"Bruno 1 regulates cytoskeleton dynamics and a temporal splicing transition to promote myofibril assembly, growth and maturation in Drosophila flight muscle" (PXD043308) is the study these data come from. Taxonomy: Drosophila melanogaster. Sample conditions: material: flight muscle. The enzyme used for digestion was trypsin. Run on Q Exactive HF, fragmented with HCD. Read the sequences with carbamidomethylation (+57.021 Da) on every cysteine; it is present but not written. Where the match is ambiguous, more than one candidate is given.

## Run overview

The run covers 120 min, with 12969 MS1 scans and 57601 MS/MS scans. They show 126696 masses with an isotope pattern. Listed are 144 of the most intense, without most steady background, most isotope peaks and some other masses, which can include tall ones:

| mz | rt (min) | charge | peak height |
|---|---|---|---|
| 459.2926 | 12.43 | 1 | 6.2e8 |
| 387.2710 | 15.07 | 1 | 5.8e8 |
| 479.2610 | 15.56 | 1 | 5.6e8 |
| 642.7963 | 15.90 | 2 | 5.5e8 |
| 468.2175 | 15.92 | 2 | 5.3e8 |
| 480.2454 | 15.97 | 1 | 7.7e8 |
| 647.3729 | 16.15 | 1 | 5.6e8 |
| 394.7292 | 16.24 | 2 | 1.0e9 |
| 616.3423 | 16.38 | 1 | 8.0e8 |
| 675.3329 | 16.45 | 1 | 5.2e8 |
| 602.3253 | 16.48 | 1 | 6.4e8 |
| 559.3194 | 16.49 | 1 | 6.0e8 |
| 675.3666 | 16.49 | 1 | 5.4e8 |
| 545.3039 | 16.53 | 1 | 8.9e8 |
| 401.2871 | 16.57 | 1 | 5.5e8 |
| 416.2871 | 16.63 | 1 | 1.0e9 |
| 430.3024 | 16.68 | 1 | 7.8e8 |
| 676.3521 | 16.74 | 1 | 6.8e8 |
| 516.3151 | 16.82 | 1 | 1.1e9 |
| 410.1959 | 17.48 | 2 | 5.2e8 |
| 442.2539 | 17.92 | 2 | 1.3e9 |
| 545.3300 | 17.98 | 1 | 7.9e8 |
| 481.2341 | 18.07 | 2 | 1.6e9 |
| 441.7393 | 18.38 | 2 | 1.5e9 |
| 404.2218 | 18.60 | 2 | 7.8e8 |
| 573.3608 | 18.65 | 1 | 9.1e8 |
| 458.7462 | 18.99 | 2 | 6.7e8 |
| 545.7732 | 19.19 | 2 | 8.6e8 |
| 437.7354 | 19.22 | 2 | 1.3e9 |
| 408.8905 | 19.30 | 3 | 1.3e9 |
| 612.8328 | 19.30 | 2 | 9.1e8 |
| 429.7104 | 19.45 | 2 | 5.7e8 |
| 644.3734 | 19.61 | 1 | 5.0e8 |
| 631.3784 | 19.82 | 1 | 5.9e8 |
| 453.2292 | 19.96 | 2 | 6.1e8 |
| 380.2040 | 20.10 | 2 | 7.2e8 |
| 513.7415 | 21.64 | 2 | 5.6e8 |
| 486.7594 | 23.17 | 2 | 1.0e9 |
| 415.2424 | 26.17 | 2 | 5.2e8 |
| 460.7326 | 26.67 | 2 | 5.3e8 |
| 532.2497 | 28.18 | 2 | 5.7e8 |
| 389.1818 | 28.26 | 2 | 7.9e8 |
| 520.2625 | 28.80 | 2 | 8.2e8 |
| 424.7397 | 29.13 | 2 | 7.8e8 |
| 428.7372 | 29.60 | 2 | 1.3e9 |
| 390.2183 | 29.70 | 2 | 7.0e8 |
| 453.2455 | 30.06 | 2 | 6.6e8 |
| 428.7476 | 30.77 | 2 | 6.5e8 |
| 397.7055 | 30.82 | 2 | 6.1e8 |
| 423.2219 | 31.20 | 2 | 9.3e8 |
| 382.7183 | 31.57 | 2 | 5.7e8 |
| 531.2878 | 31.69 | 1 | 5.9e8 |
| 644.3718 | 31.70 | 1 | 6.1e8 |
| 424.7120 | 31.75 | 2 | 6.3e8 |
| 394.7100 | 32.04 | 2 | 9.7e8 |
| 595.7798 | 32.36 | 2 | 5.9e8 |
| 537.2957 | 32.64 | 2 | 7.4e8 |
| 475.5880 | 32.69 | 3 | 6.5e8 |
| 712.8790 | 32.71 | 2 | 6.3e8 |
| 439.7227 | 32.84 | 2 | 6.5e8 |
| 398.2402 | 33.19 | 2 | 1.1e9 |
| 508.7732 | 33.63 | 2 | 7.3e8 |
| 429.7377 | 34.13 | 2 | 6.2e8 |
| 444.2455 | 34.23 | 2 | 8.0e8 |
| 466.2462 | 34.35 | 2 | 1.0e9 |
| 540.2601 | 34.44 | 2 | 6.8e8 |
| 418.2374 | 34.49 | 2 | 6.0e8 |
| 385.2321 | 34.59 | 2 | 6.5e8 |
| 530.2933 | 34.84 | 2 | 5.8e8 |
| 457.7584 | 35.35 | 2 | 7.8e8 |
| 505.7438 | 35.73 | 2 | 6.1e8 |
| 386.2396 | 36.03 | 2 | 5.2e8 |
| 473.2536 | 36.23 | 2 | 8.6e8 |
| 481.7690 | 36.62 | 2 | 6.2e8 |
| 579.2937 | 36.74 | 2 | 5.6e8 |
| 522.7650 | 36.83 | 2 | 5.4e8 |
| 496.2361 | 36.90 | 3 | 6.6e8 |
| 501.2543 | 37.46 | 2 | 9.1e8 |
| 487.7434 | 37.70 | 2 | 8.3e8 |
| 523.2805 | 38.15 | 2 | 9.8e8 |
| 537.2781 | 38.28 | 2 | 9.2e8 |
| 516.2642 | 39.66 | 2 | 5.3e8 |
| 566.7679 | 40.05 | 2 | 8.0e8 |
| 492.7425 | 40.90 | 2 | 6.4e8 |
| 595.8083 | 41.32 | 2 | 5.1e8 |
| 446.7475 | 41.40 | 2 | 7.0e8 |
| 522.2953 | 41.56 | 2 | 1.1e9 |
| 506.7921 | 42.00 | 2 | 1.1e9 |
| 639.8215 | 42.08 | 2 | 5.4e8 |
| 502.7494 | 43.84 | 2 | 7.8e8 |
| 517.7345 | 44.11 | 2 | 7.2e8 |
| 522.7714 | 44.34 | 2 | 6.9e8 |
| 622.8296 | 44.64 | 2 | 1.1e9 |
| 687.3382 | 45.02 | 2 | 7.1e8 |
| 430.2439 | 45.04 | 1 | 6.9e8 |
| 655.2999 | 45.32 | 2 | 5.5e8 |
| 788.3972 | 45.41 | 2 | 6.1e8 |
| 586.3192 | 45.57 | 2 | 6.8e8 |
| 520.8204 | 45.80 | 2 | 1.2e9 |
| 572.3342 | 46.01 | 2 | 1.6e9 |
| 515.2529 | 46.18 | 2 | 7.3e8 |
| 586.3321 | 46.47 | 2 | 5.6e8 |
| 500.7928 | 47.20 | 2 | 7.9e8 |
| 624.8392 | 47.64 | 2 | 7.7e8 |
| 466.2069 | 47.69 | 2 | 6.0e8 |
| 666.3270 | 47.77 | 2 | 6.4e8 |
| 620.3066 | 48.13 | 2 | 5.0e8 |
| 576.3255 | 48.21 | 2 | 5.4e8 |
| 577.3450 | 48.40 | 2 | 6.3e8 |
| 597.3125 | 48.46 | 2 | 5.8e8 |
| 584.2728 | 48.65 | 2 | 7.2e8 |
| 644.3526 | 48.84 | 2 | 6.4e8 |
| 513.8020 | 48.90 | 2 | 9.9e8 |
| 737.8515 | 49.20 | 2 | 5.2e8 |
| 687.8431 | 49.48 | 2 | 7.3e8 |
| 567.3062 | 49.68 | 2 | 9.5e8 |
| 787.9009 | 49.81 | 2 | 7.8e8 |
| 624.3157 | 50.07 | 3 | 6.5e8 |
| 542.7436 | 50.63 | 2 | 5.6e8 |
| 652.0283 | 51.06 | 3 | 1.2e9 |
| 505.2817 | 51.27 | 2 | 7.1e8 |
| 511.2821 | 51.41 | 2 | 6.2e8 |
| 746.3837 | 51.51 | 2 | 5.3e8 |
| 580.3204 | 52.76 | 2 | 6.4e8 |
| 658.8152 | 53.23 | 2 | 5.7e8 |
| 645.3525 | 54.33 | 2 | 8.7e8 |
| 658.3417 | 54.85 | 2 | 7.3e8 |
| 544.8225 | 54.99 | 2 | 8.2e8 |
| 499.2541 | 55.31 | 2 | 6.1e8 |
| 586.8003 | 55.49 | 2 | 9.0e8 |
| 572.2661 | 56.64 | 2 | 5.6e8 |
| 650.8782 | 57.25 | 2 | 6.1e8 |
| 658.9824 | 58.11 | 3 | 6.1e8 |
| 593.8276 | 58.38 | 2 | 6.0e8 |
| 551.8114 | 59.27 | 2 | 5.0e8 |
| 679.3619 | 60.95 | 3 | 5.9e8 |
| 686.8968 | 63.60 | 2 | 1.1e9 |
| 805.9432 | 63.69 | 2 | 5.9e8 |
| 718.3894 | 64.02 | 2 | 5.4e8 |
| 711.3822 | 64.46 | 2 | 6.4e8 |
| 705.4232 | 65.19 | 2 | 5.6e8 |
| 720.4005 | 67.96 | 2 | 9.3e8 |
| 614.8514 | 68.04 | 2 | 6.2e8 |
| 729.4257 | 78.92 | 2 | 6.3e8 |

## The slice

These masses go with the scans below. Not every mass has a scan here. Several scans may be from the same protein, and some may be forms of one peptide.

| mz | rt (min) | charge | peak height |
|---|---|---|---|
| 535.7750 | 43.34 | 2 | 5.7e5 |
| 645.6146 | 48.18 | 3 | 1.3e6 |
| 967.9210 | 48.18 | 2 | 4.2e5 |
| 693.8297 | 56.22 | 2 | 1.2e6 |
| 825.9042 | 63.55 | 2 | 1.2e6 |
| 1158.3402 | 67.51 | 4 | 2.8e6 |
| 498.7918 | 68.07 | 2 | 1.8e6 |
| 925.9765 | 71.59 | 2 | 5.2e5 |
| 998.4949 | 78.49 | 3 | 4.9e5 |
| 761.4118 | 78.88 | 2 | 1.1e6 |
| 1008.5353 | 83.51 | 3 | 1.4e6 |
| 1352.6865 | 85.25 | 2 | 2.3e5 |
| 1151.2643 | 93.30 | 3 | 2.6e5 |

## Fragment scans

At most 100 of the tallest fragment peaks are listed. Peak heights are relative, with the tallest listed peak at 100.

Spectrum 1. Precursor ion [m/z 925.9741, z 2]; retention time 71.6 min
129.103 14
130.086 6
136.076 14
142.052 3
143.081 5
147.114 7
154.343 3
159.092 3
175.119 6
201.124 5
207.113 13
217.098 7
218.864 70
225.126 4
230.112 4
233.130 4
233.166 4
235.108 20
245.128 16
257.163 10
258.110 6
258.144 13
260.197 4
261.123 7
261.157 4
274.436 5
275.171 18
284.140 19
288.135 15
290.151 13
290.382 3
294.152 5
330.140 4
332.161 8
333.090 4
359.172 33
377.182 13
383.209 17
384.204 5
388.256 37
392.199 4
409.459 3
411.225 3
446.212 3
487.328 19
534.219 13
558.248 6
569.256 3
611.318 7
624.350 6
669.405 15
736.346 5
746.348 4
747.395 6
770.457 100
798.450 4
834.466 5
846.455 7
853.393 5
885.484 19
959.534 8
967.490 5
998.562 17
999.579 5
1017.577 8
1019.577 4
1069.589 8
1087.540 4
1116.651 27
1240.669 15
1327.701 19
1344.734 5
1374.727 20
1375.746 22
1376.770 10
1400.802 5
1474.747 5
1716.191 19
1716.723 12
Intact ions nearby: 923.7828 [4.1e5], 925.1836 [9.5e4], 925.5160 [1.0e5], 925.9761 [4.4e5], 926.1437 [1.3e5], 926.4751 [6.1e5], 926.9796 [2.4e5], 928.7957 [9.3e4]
Peak labels:
y1-H2O+: 129.103
y1-NH3+: 130.086
b2+: 143.081
y1+: 147.114
imm W: 159.092
y2-H2O+: 257.163
y2-NH3+: 258.144
y2+: 275.171
b3+: 290.151
SGNA internal: 330.140
b4-H2O+: 359.172
b4+: 377.182
PWV internal: 383.209
y3+: 388.256
y4+: 487.328
PWVIQ internal: 624.350
y6+: 770.457
b9+: 853.393
y7+: 885.484
y8+: 998.562
y9+: 1069.589
y11+: 1240.669
y12+: 1327.701
y13+: 1474.747
Best hit: AAFSFSGNALDPWVIQK [confident, 99%]
Protein: Esterase-6 (Est-6, P08171)

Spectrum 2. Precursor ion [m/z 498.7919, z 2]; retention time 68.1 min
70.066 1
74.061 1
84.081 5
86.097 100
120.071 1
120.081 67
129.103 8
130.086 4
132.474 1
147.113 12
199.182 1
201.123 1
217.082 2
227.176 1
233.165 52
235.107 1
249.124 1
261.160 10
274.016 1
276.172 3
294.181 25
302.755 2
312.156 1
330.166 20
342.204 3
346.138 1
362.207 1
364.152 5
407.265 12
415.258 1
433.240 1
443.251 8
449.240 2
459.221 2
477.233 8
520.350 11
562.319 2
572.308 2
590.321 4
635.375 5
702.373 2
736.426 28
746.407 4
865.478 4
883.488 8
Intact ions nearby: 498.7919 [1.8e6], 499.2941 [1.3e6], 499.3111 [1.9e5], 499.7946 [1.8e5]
Peak labels:
imm T: 74.061
imm K-NH3: 84.081
imm L/I: 86.097
imm F: 120.081
y1-H2O+: 129.103
y1-NH3+: 130.086
y1+: 147.113
IL-CO internal: 199.182
TD internal: 217.082
IL internal: 227.176
a2+: 233.165
FT internal: 249.124
b2+: 261.160
y2-H2O+: 276.172
y2+: 294.181
TDI-H2O internal: 312.156
TDI internal: 330.166
DIL internal: 342.204
FTD-H2O internal: 346.138
b3+: 362.207
FTD internal: 364.152
y3+: 407.265
y7-H2O++: 433.240
TDIL internal: 443.251
a4+: 449.240
b4-H2O+: 459.221
b4+: 477.233
y4+: 520.350
b5-H2O+: 572.308
b5+: 590.321
y5+: 635.375
y6+: 736.426
y7-H2O+: 865.478
y7+: 883.488
Best hit: LFTDILFK [confident, 99%]
Protein: Esterase-6 (Est-6, P08171)

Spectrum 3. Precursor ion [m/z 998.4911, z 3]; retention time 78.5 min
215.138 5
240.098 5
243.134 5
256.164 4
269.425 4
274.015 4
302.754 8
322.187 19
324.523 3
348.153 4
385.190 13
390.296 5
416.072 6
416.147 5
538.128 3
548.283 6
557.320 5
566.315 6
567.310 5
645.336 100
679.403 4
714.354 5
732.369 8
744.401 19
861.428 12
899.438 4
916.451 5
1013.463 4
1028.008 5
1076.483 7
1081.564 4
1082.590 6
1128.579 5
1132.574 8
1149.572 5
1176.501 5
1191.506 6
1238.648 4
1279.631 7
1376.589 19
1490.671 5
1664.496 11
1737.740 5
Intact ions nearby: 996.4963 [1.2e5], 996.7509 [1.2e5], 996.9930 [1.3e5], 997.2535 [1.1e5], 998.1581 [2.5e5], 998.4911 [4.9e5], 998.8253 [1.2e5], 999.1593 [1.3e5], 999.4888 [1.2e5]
Peak labels:
y2+: 322.187
VPGM internal: 385.190
y4+: 548.283
y5+: 645.336
y8+: 916.451
y9+: 1076.483
y10+: 1191.506
y12+: 1376.589
Best hit: IVPGMVFTVEPGIYIGQDCGDVPPEFR isolated at M+1 [probable, 90%]
Protein: GH19483p (Dmel\CG9581, Q9W5W7)

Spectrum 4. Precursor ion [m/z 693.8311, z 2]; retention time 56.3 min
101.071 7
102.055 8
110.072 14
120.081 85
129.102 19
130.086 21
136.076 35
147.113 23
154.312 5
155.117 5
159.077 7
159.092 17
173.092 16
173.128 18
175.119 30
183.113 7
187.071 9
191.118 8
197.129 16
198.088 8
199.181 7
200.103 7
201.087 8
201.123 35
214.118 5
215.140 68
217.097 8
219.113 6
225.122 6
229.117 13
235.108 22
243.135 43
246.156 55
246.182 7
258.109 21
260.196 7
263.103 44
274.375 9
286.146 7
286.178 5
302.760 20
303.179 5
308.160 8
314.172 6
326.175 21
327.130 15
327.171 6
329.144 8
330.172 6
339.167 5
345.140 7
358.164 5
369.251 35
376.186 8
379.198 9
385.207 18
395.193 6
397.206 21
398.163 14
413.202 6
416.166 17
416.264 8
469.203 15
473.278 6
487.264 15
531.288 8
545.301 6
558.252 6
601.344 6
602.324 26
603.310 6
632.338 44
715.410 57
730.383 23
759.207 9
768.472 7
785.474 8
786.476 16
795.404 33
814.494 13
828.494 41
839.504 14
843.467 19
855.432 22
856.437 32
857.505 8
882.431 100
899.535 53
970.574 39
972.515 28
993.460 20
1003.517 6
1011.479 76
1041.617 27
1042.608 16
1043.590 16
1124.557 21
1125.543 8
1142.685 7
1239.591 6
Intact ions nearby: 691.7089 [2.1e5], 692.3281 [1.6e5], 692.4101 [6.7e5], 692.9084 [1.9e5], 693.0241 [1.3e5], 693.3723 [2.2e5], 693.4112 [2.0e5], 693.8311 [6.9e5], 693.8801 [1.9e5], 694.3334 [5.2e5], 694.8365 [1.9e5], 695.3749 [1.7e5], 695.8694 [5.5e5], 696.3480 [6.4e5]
Peak labels:
imm Q: 101.071
imm E: 102.055
imm F: 120.081
imm Y: 136.076
y1+: 175.119
a2+: 235.108
b2+: 263.103
y2+: 303.179
y5-NH3++: 308.160
DIE internal: 358.164
b3+: 376.186
y3+: 416.264
y4+: 545.301
y5+: 632.338
y6+: 795.404
y7+: 882.431
y8-H2O+: 993.460
y8+: 1011.479
y9+: 1124.557
y10+: 1239.591
Best hit: FDIESYSELQR [confident, 99%]
Protein: Esterase-6 (Est-6, P08171)
Apparently also in the isolation window: ASGEAAAIIAVADAR (2+), giving b2+ 159.077, y2+ 246.156, b4+ 345.140, y5+ 531.288, b7+ 558.252, y6+ 602.324, y7+ 715.410, y8+ 828.494, y9+ 899.535, y10+ 970.574

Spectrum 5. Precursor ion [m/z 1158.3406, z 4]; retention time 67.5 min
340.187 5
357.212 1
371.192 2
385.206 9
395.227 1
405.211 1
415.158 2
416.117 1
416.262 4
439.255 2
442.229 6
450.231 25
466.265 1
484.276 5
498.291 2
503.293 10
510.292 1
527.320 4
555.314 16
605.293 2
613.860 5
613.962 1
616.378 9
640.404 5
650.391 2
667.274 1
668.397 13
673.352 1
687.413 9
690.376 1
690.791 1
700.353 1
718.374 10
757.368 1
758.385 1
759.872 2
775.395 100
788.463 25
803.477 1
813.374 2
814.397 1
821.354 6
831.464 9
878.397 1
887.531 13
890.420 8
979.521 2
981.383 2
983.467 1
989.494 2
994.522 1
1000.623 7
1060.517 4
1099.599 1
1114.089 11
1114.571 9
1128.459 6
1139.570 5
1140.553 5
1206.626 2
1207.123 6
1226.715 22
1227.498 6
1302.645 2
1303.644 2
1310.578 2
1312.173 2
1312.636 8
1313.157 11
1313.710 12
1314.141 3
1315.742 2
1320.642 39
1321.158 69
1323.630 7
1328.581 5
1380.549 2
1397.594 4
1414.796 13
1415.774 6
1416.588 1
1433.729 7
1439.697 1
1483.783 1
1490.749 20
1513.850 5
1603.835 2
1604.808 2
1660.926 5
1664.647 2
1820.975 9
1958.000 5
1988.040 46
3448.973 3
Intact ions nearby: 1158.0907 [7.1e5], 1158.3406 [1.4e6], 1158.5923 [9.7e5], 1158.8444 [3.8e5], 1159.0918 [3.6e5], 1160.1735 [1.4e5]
Peak labels: -
Best hit: no peptide assigned

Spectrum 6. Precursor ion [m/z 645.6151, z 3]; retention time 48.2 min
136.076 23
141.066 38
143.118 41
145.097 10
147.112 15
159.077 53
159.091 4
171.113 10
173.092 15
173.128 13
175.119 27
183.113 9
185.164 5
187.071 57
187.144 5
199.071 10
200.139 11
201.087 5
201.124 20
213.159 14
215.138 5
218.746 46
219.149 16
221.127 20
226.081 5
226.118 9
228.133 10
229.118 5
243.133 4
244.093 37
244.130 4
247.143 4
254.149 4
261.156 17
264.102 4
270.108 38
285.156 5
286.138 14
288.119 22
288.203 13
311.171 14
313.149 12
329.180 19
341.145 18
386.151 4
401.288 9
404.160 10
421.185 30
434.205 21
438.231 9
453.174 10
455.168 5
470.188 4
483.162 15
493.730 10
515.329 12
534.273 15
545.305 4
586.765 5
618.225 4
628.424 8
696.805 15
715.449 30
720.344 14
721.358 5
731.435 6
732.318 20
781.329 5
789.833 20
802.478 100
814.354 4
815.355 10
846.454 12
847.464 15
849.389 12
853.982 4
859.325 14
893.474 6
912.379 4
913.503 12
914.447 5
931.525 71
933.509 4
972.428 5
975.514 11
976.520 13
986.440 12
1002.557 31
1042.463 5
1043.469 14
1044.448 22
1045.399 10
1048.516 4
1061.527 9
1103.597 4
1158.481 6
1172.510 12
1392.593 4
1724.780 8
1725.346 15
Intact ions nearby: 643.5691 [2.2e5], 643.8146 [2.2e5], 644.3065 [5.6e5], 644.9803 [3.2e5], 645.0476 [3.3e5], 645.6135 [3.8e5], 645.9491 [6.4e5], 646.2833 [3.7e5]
Peak labels:
imm Y: 136.076
y1+: 147.112
a2+: 159.077
imm W: 159.091
b2+: 187.071
b3-H2O+: 226.081
b3+: 244.093
y2-NH3+: 244.130
y2+: 261.156
GID internal: 286.138
y3-NH3+: 404.160
y3+: 421.185
GEHE internal: 453.174
y7++: 493.730
y4+: 534.273
y9++: 586.765
y11++: 696.805
y5+: 720.344
y12++: 732.318
y13-NH3++: 781.329
y13++: 789.833
y6+: 849.389
y7+: 986.440
y9+: 1172.510
y11+: 1392.593
Best hit: GEGIDAGYGEHEWICNK [confident, 99%]
Protein: AT21416p (Past1, Q8T8W3)
Apparently also in the isolation window: ADTAESSLNIIR (2+), giving y1+ 175.119, b3+ 288.119, y2+ 288.203, y3+ 401.288, y4+ 515.329, y6+ 715.449, y7+ 802.478, y9+ 1002.557, y10+ 1103.597

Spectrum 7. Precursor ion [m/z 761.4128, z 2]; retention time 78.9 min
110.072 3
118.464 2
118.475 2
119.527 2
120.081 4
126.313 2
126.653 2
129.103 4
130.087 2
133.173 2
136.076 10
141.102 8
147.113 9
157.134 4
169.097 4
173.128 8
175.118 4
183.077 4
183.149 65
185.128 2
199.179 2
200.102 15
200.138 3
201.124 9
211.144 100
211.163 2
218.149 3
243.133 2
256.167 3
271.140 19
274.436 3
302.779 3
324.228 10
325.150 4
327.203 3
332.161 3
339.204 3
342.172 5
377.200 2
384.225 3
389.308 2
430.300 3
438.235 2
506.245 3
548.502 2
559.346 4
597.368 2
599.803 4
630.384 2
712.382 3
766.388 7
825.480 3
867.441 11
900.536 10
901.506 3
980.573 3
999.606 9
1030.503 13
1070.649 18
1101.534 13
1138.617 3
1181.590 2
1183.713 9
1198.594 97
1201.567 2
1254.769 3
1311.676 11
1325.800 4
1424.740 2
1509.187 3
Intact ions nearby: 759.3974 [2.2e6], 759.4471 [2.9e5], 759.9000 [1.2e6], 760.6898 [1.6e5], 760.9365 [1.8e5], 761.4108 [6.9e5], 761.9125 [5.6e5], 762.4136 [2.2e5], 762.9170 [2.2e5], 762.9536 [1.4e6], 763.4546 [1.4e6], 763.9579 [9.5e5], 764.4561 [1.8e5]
Peak labels:
imm F: 120.081
imm Y: 136.076
PA-CO internal: 141.102
PA internal: 169.097
y1+: 175.118
a2+: 183.149
b2+: 211.144
LE internal: 243.133
b3+: 324.228
PAY internal: 332.161
y3+: 377.200
y4+: 506.245
y10++: 599.803
y6+: 766.388
y7+: 867.441
y8+: 1030.503
y9+: 1101.534
y10+: 1198.594
y11+: 1311.676
y12+: 1424.740
Best hit: PLLPAYTFLEAMR [confident, 99%]
Protein: GH19483p (Dmel\CG9581, Q9W5W7)

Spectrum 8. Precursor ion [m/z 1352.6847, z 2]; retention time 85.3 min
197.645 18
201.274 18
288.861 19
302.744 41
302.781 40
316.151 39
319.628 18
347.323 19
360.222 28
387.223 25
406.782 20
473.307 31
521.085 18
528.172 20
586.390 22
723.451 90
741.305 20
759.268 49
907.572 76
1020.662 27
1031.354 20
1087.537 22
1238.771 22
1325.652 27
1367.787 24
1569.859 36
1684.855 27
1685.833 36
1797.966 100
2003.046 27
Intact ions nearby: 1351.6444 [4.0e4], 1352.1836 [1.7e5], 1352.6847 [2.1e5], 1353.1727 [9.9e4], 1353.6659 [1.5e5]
Peak labels:
b3+: 316.151
y3+: 360.222
y4+: 473.307
y5+: 586.390
y6+: 723.451
b8-H2O+: 741.305
y8+: 907.572
y9+: 1020.662
y11+: 1238.771
y12+: 1367.787
y14+: 1569.859
y16+: 1797.966
Best hit: LSDVDGDGFLDSDEFALALHLINVK isolated at M+1 [probable, 90%]
Protein: AT21416p (Past1, Q8T8W3)

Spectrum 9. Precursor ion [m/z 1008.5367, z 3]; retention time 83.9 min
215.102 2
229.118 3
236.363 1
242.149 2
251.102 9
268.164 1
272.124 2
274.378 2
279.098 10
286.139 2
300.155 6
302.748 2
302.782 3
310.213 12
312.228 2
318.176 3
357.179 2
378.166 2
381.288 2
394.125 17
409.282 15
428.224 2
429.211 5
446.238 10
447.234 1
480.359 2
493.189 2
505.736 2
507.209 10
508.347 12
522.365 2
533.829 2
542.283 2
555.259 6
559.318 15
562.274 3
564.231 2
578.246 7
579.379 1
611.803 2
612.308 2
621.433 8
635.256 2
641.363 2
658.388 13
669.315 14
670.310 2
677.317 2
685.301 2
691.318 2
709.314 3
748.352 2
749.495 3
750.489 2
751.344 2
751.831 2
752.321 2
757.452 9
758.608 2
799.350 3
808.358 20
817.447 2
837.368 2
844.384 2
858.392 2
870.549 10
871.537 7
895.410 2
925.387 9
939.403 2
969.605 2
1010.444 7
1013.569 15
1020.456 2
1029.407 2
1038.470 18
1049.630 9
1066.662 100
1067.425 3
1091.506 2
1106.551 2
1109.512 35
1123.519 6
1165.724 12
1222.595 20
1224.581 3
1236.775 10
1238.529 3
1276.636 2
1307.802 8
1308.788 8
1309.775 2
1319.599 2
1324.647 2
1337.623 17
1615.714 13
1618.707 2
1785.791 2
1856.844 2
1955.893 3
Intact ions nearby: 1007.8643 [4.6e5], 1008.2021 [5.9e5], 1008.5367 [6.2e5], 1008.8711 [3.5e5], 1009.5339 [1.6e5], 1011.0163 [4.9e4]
Peak labels: -
Best hit: none found
A peptide near this m/z would explain some peaks: VDIDEHSELALDYDVAAVPVLVVLQNGK (3+), giving b2+ 215.102, y3+ 318.176, y4+ 446.238, y5+ 559.318, y6+ 658.388, b6+ 709.314, y7+ 757.452, b8+ 925.387, y9+ 969.605, b9+ 1038.470, y10+ 1066.662, b10+ 1109.512, y11+ 1165.724, b11+ 1222.595, y12+ 1236.775, y13+ 1307.802, b12+ 1337.623, b14+ 1615.714, b17+ 1856.844

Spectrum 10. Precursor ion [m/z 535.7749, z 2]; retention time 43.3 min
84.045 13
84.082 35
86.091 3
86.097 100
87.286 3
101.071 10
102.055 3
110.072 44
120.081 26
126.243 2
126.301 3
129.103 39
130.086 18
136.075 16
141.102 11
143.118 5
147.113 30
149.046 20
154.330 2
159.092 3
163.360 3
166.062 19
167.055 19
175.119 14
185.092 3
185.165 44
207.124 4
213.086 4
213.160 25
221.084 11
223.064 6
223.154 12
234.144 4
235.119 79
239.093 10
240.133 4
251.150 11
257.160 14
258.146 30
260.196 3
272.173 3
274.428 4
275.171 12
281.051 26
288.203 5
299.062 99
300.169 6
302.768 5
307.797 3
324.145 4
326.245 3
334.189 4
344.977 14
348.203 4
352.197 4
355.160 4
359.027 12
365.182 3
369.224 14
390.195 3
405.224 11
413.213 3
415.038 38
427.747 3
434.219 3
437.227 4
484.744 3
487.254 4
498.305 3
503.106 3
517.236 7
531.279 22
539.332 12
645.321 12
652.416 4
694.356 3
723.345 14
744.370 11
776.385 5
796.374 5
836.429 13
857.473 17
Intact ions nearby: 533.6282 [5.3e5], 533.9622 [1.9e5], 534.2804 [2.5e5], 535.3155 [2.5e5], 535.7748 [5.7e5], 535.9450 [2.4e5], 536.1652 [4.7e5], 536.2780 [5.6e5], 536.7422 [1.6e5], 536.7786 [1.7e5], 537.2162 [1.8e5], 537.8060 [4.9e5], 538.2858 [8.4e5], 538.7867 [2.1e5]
Peak labels:
imm Q-NH3: 84.045
imm K-NH3: 84.082
imm L/I: 86.097
imm Q: 101.071
imm H: 110.072
imm F: 120.081
y1-H2O+: 129.103
y1-NH3+: 130.086
y1+: 147.113
imm W: 159.092
a2+: 207.124
b2+: 235.119
y2-H2O+: 257.160
y2-NH3+: 258.146
y2+: 275.171
b3+: 348.203
y3+: 390.195
HIW internal: 437.227
y5+: 723.345
b6+: 796.374
y6+: 836.429
Best hit: PHIWFDQK [confident, 99%]
Protein: GH19483p (Dmel\CG9581, Q9W5W7)

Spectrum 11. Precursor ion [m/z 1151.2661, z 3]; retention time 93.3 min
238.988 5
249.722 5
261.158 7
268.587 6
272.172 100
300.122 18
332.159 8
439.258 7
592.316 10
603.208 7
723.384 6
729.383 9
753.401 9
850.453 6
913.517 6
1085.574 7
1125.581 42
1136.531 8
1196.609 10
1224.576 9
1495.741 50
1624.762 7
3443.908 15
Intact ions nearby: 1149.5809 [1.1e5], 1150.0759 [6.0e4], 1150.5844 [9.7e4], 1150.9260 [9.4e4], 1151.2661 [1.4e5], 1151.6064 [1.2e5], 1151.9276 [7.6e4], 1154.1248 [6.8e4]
Peak labels:
b2+: 261.158
y2+: 272.172
PFS internal: 332.159
y6+: 729.383
b6-H2O+: 753.401
y8+: 913.517
y10+: 1125.581
y11+: 1196.609
y14+: 1495.741
y15+: 1624.762
Best hit: FLIFSYVPFAPFSPVLEPSDAPDAIITQDPR isolated at M+2 [probable, 90%]
Protein: Esterase-6 (Est-6, P08171)

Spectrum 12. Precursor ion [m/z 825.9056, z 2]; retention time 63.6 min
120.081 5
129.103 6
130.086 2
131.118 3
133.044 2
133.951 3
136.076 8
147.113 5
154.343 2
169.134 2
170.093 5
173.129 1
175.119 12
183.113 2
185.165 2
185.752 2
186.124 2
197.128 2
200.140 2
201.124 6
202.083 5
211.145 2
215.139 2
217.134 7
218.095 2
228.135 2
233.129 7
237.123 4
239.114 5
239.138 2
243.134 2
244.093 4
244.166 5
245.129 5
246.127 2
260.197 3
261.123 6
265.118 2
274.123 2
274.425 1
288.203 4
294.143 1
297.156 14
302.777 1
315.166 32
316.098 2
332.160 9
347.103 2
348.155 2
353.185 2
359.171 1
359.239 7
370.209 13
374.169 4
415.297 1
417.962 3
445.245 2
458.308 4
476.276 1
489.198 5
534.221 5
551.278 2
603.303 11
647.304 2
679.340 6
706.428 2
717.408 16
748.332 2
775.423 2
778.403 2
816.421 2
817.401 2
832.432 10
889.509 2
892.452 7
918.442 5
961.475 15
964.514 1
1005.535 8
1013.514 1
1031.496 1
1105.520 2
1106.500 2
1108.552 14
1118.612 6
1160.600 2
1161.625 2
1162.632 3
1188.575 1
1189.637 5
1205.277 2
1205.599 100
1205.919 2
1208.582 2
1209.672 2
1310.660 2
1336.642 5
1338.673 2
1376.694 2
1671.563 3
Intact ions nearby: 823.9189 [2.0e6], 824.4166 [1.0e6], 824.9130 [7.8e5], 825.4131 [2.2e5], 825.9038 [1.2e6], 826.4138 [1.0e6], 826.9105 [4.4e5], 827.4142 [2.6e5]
Peak labels:
imm F: 120.081
imm C(cam): 133.044
a2+: 173.129
y1+: 175.119
b2-H2O+: 183.113
b2+: 201.124
SN internal: 202.083
PF-CO internal: 217.134
PF internal: 245.129
y2+: 288.203
b3-H2O+: 297.156
b3+: 315.166
y3+: 359.239
PFE internal: 374.169
y4+: 458.308
PFED internal: 489.198
y10++: 603.303
y6+: 717.408
y7+: 832.432
y8+: 961.475
y9+: 1108.552
y10-NH3+: 1188.575
y10+: 1205.599
y11+: 1336.642
Best hit: LSNMPFEDCVVALR [confident, 99%]
Protein: glutathione transferase (GstT3, E1JJS1)

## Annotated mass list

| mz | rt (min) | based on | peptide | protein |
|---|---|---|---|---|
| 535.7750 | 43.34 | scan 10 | PHIWFDQK | GH19483p (Q9W5W7) |
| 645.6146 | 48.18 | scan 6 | GEGIDAGYGEHEWICNK | Past1 |
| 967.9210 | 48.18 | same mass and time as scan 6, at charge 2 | GEGIDAGYGEHEWICNK | Past1 |
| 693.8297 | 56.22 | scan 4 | FDIESYSELQR | Est-6 |
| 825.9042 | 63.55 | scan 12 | LSNMPFEDCVVALR | GstT3 |
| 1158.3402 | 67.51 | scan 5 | not assigned | - |
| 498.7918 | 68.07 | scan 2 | LFTDILFK | Est-6 |
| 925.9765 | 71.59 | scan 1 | AAFSFSGNALDPWVIQK | Est-6 |
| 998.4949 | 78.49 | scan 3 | IVPGMVFTVEPGIYIGQDCGDVPPEFR isolated at M+1 | GH19483p (Q9W5W7) |
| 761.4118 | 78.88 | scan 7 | PLLPAYTFLEAMR | GH19483p (Q9W5W7) |
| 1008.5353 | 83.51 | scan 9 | not assigned | - |
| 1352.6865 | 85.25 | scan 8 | LSDVDGDGFLDSDEFALALHLINVK isolated at M+1 | Past1 |
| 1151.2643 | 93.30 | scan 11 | FLIFSYVPFAPFSPVLEPSDAPDAIITQDPR isolated at M+2 | Est-6 |

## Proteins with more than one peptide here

- Scans 1, 2, 4 and 11: 4 peptides of Esterase-6 (Est-6, P08171). These scans cover residues 230-246, 289-319 and 401-419 of its 544 residues.
- Scans 3, 7 and 10: 3 peptides of GH19483p (Dmel\CG9581, Q9W5W7). These scans cover residues 226-233, 254-266 and 468-494 of its 545 residues.
- Scans 6 and 8: 2 peptides of AT21416p (Past1, Q8T8W3). These scans cover residues 434-450 and 494-518 of its 540 residues.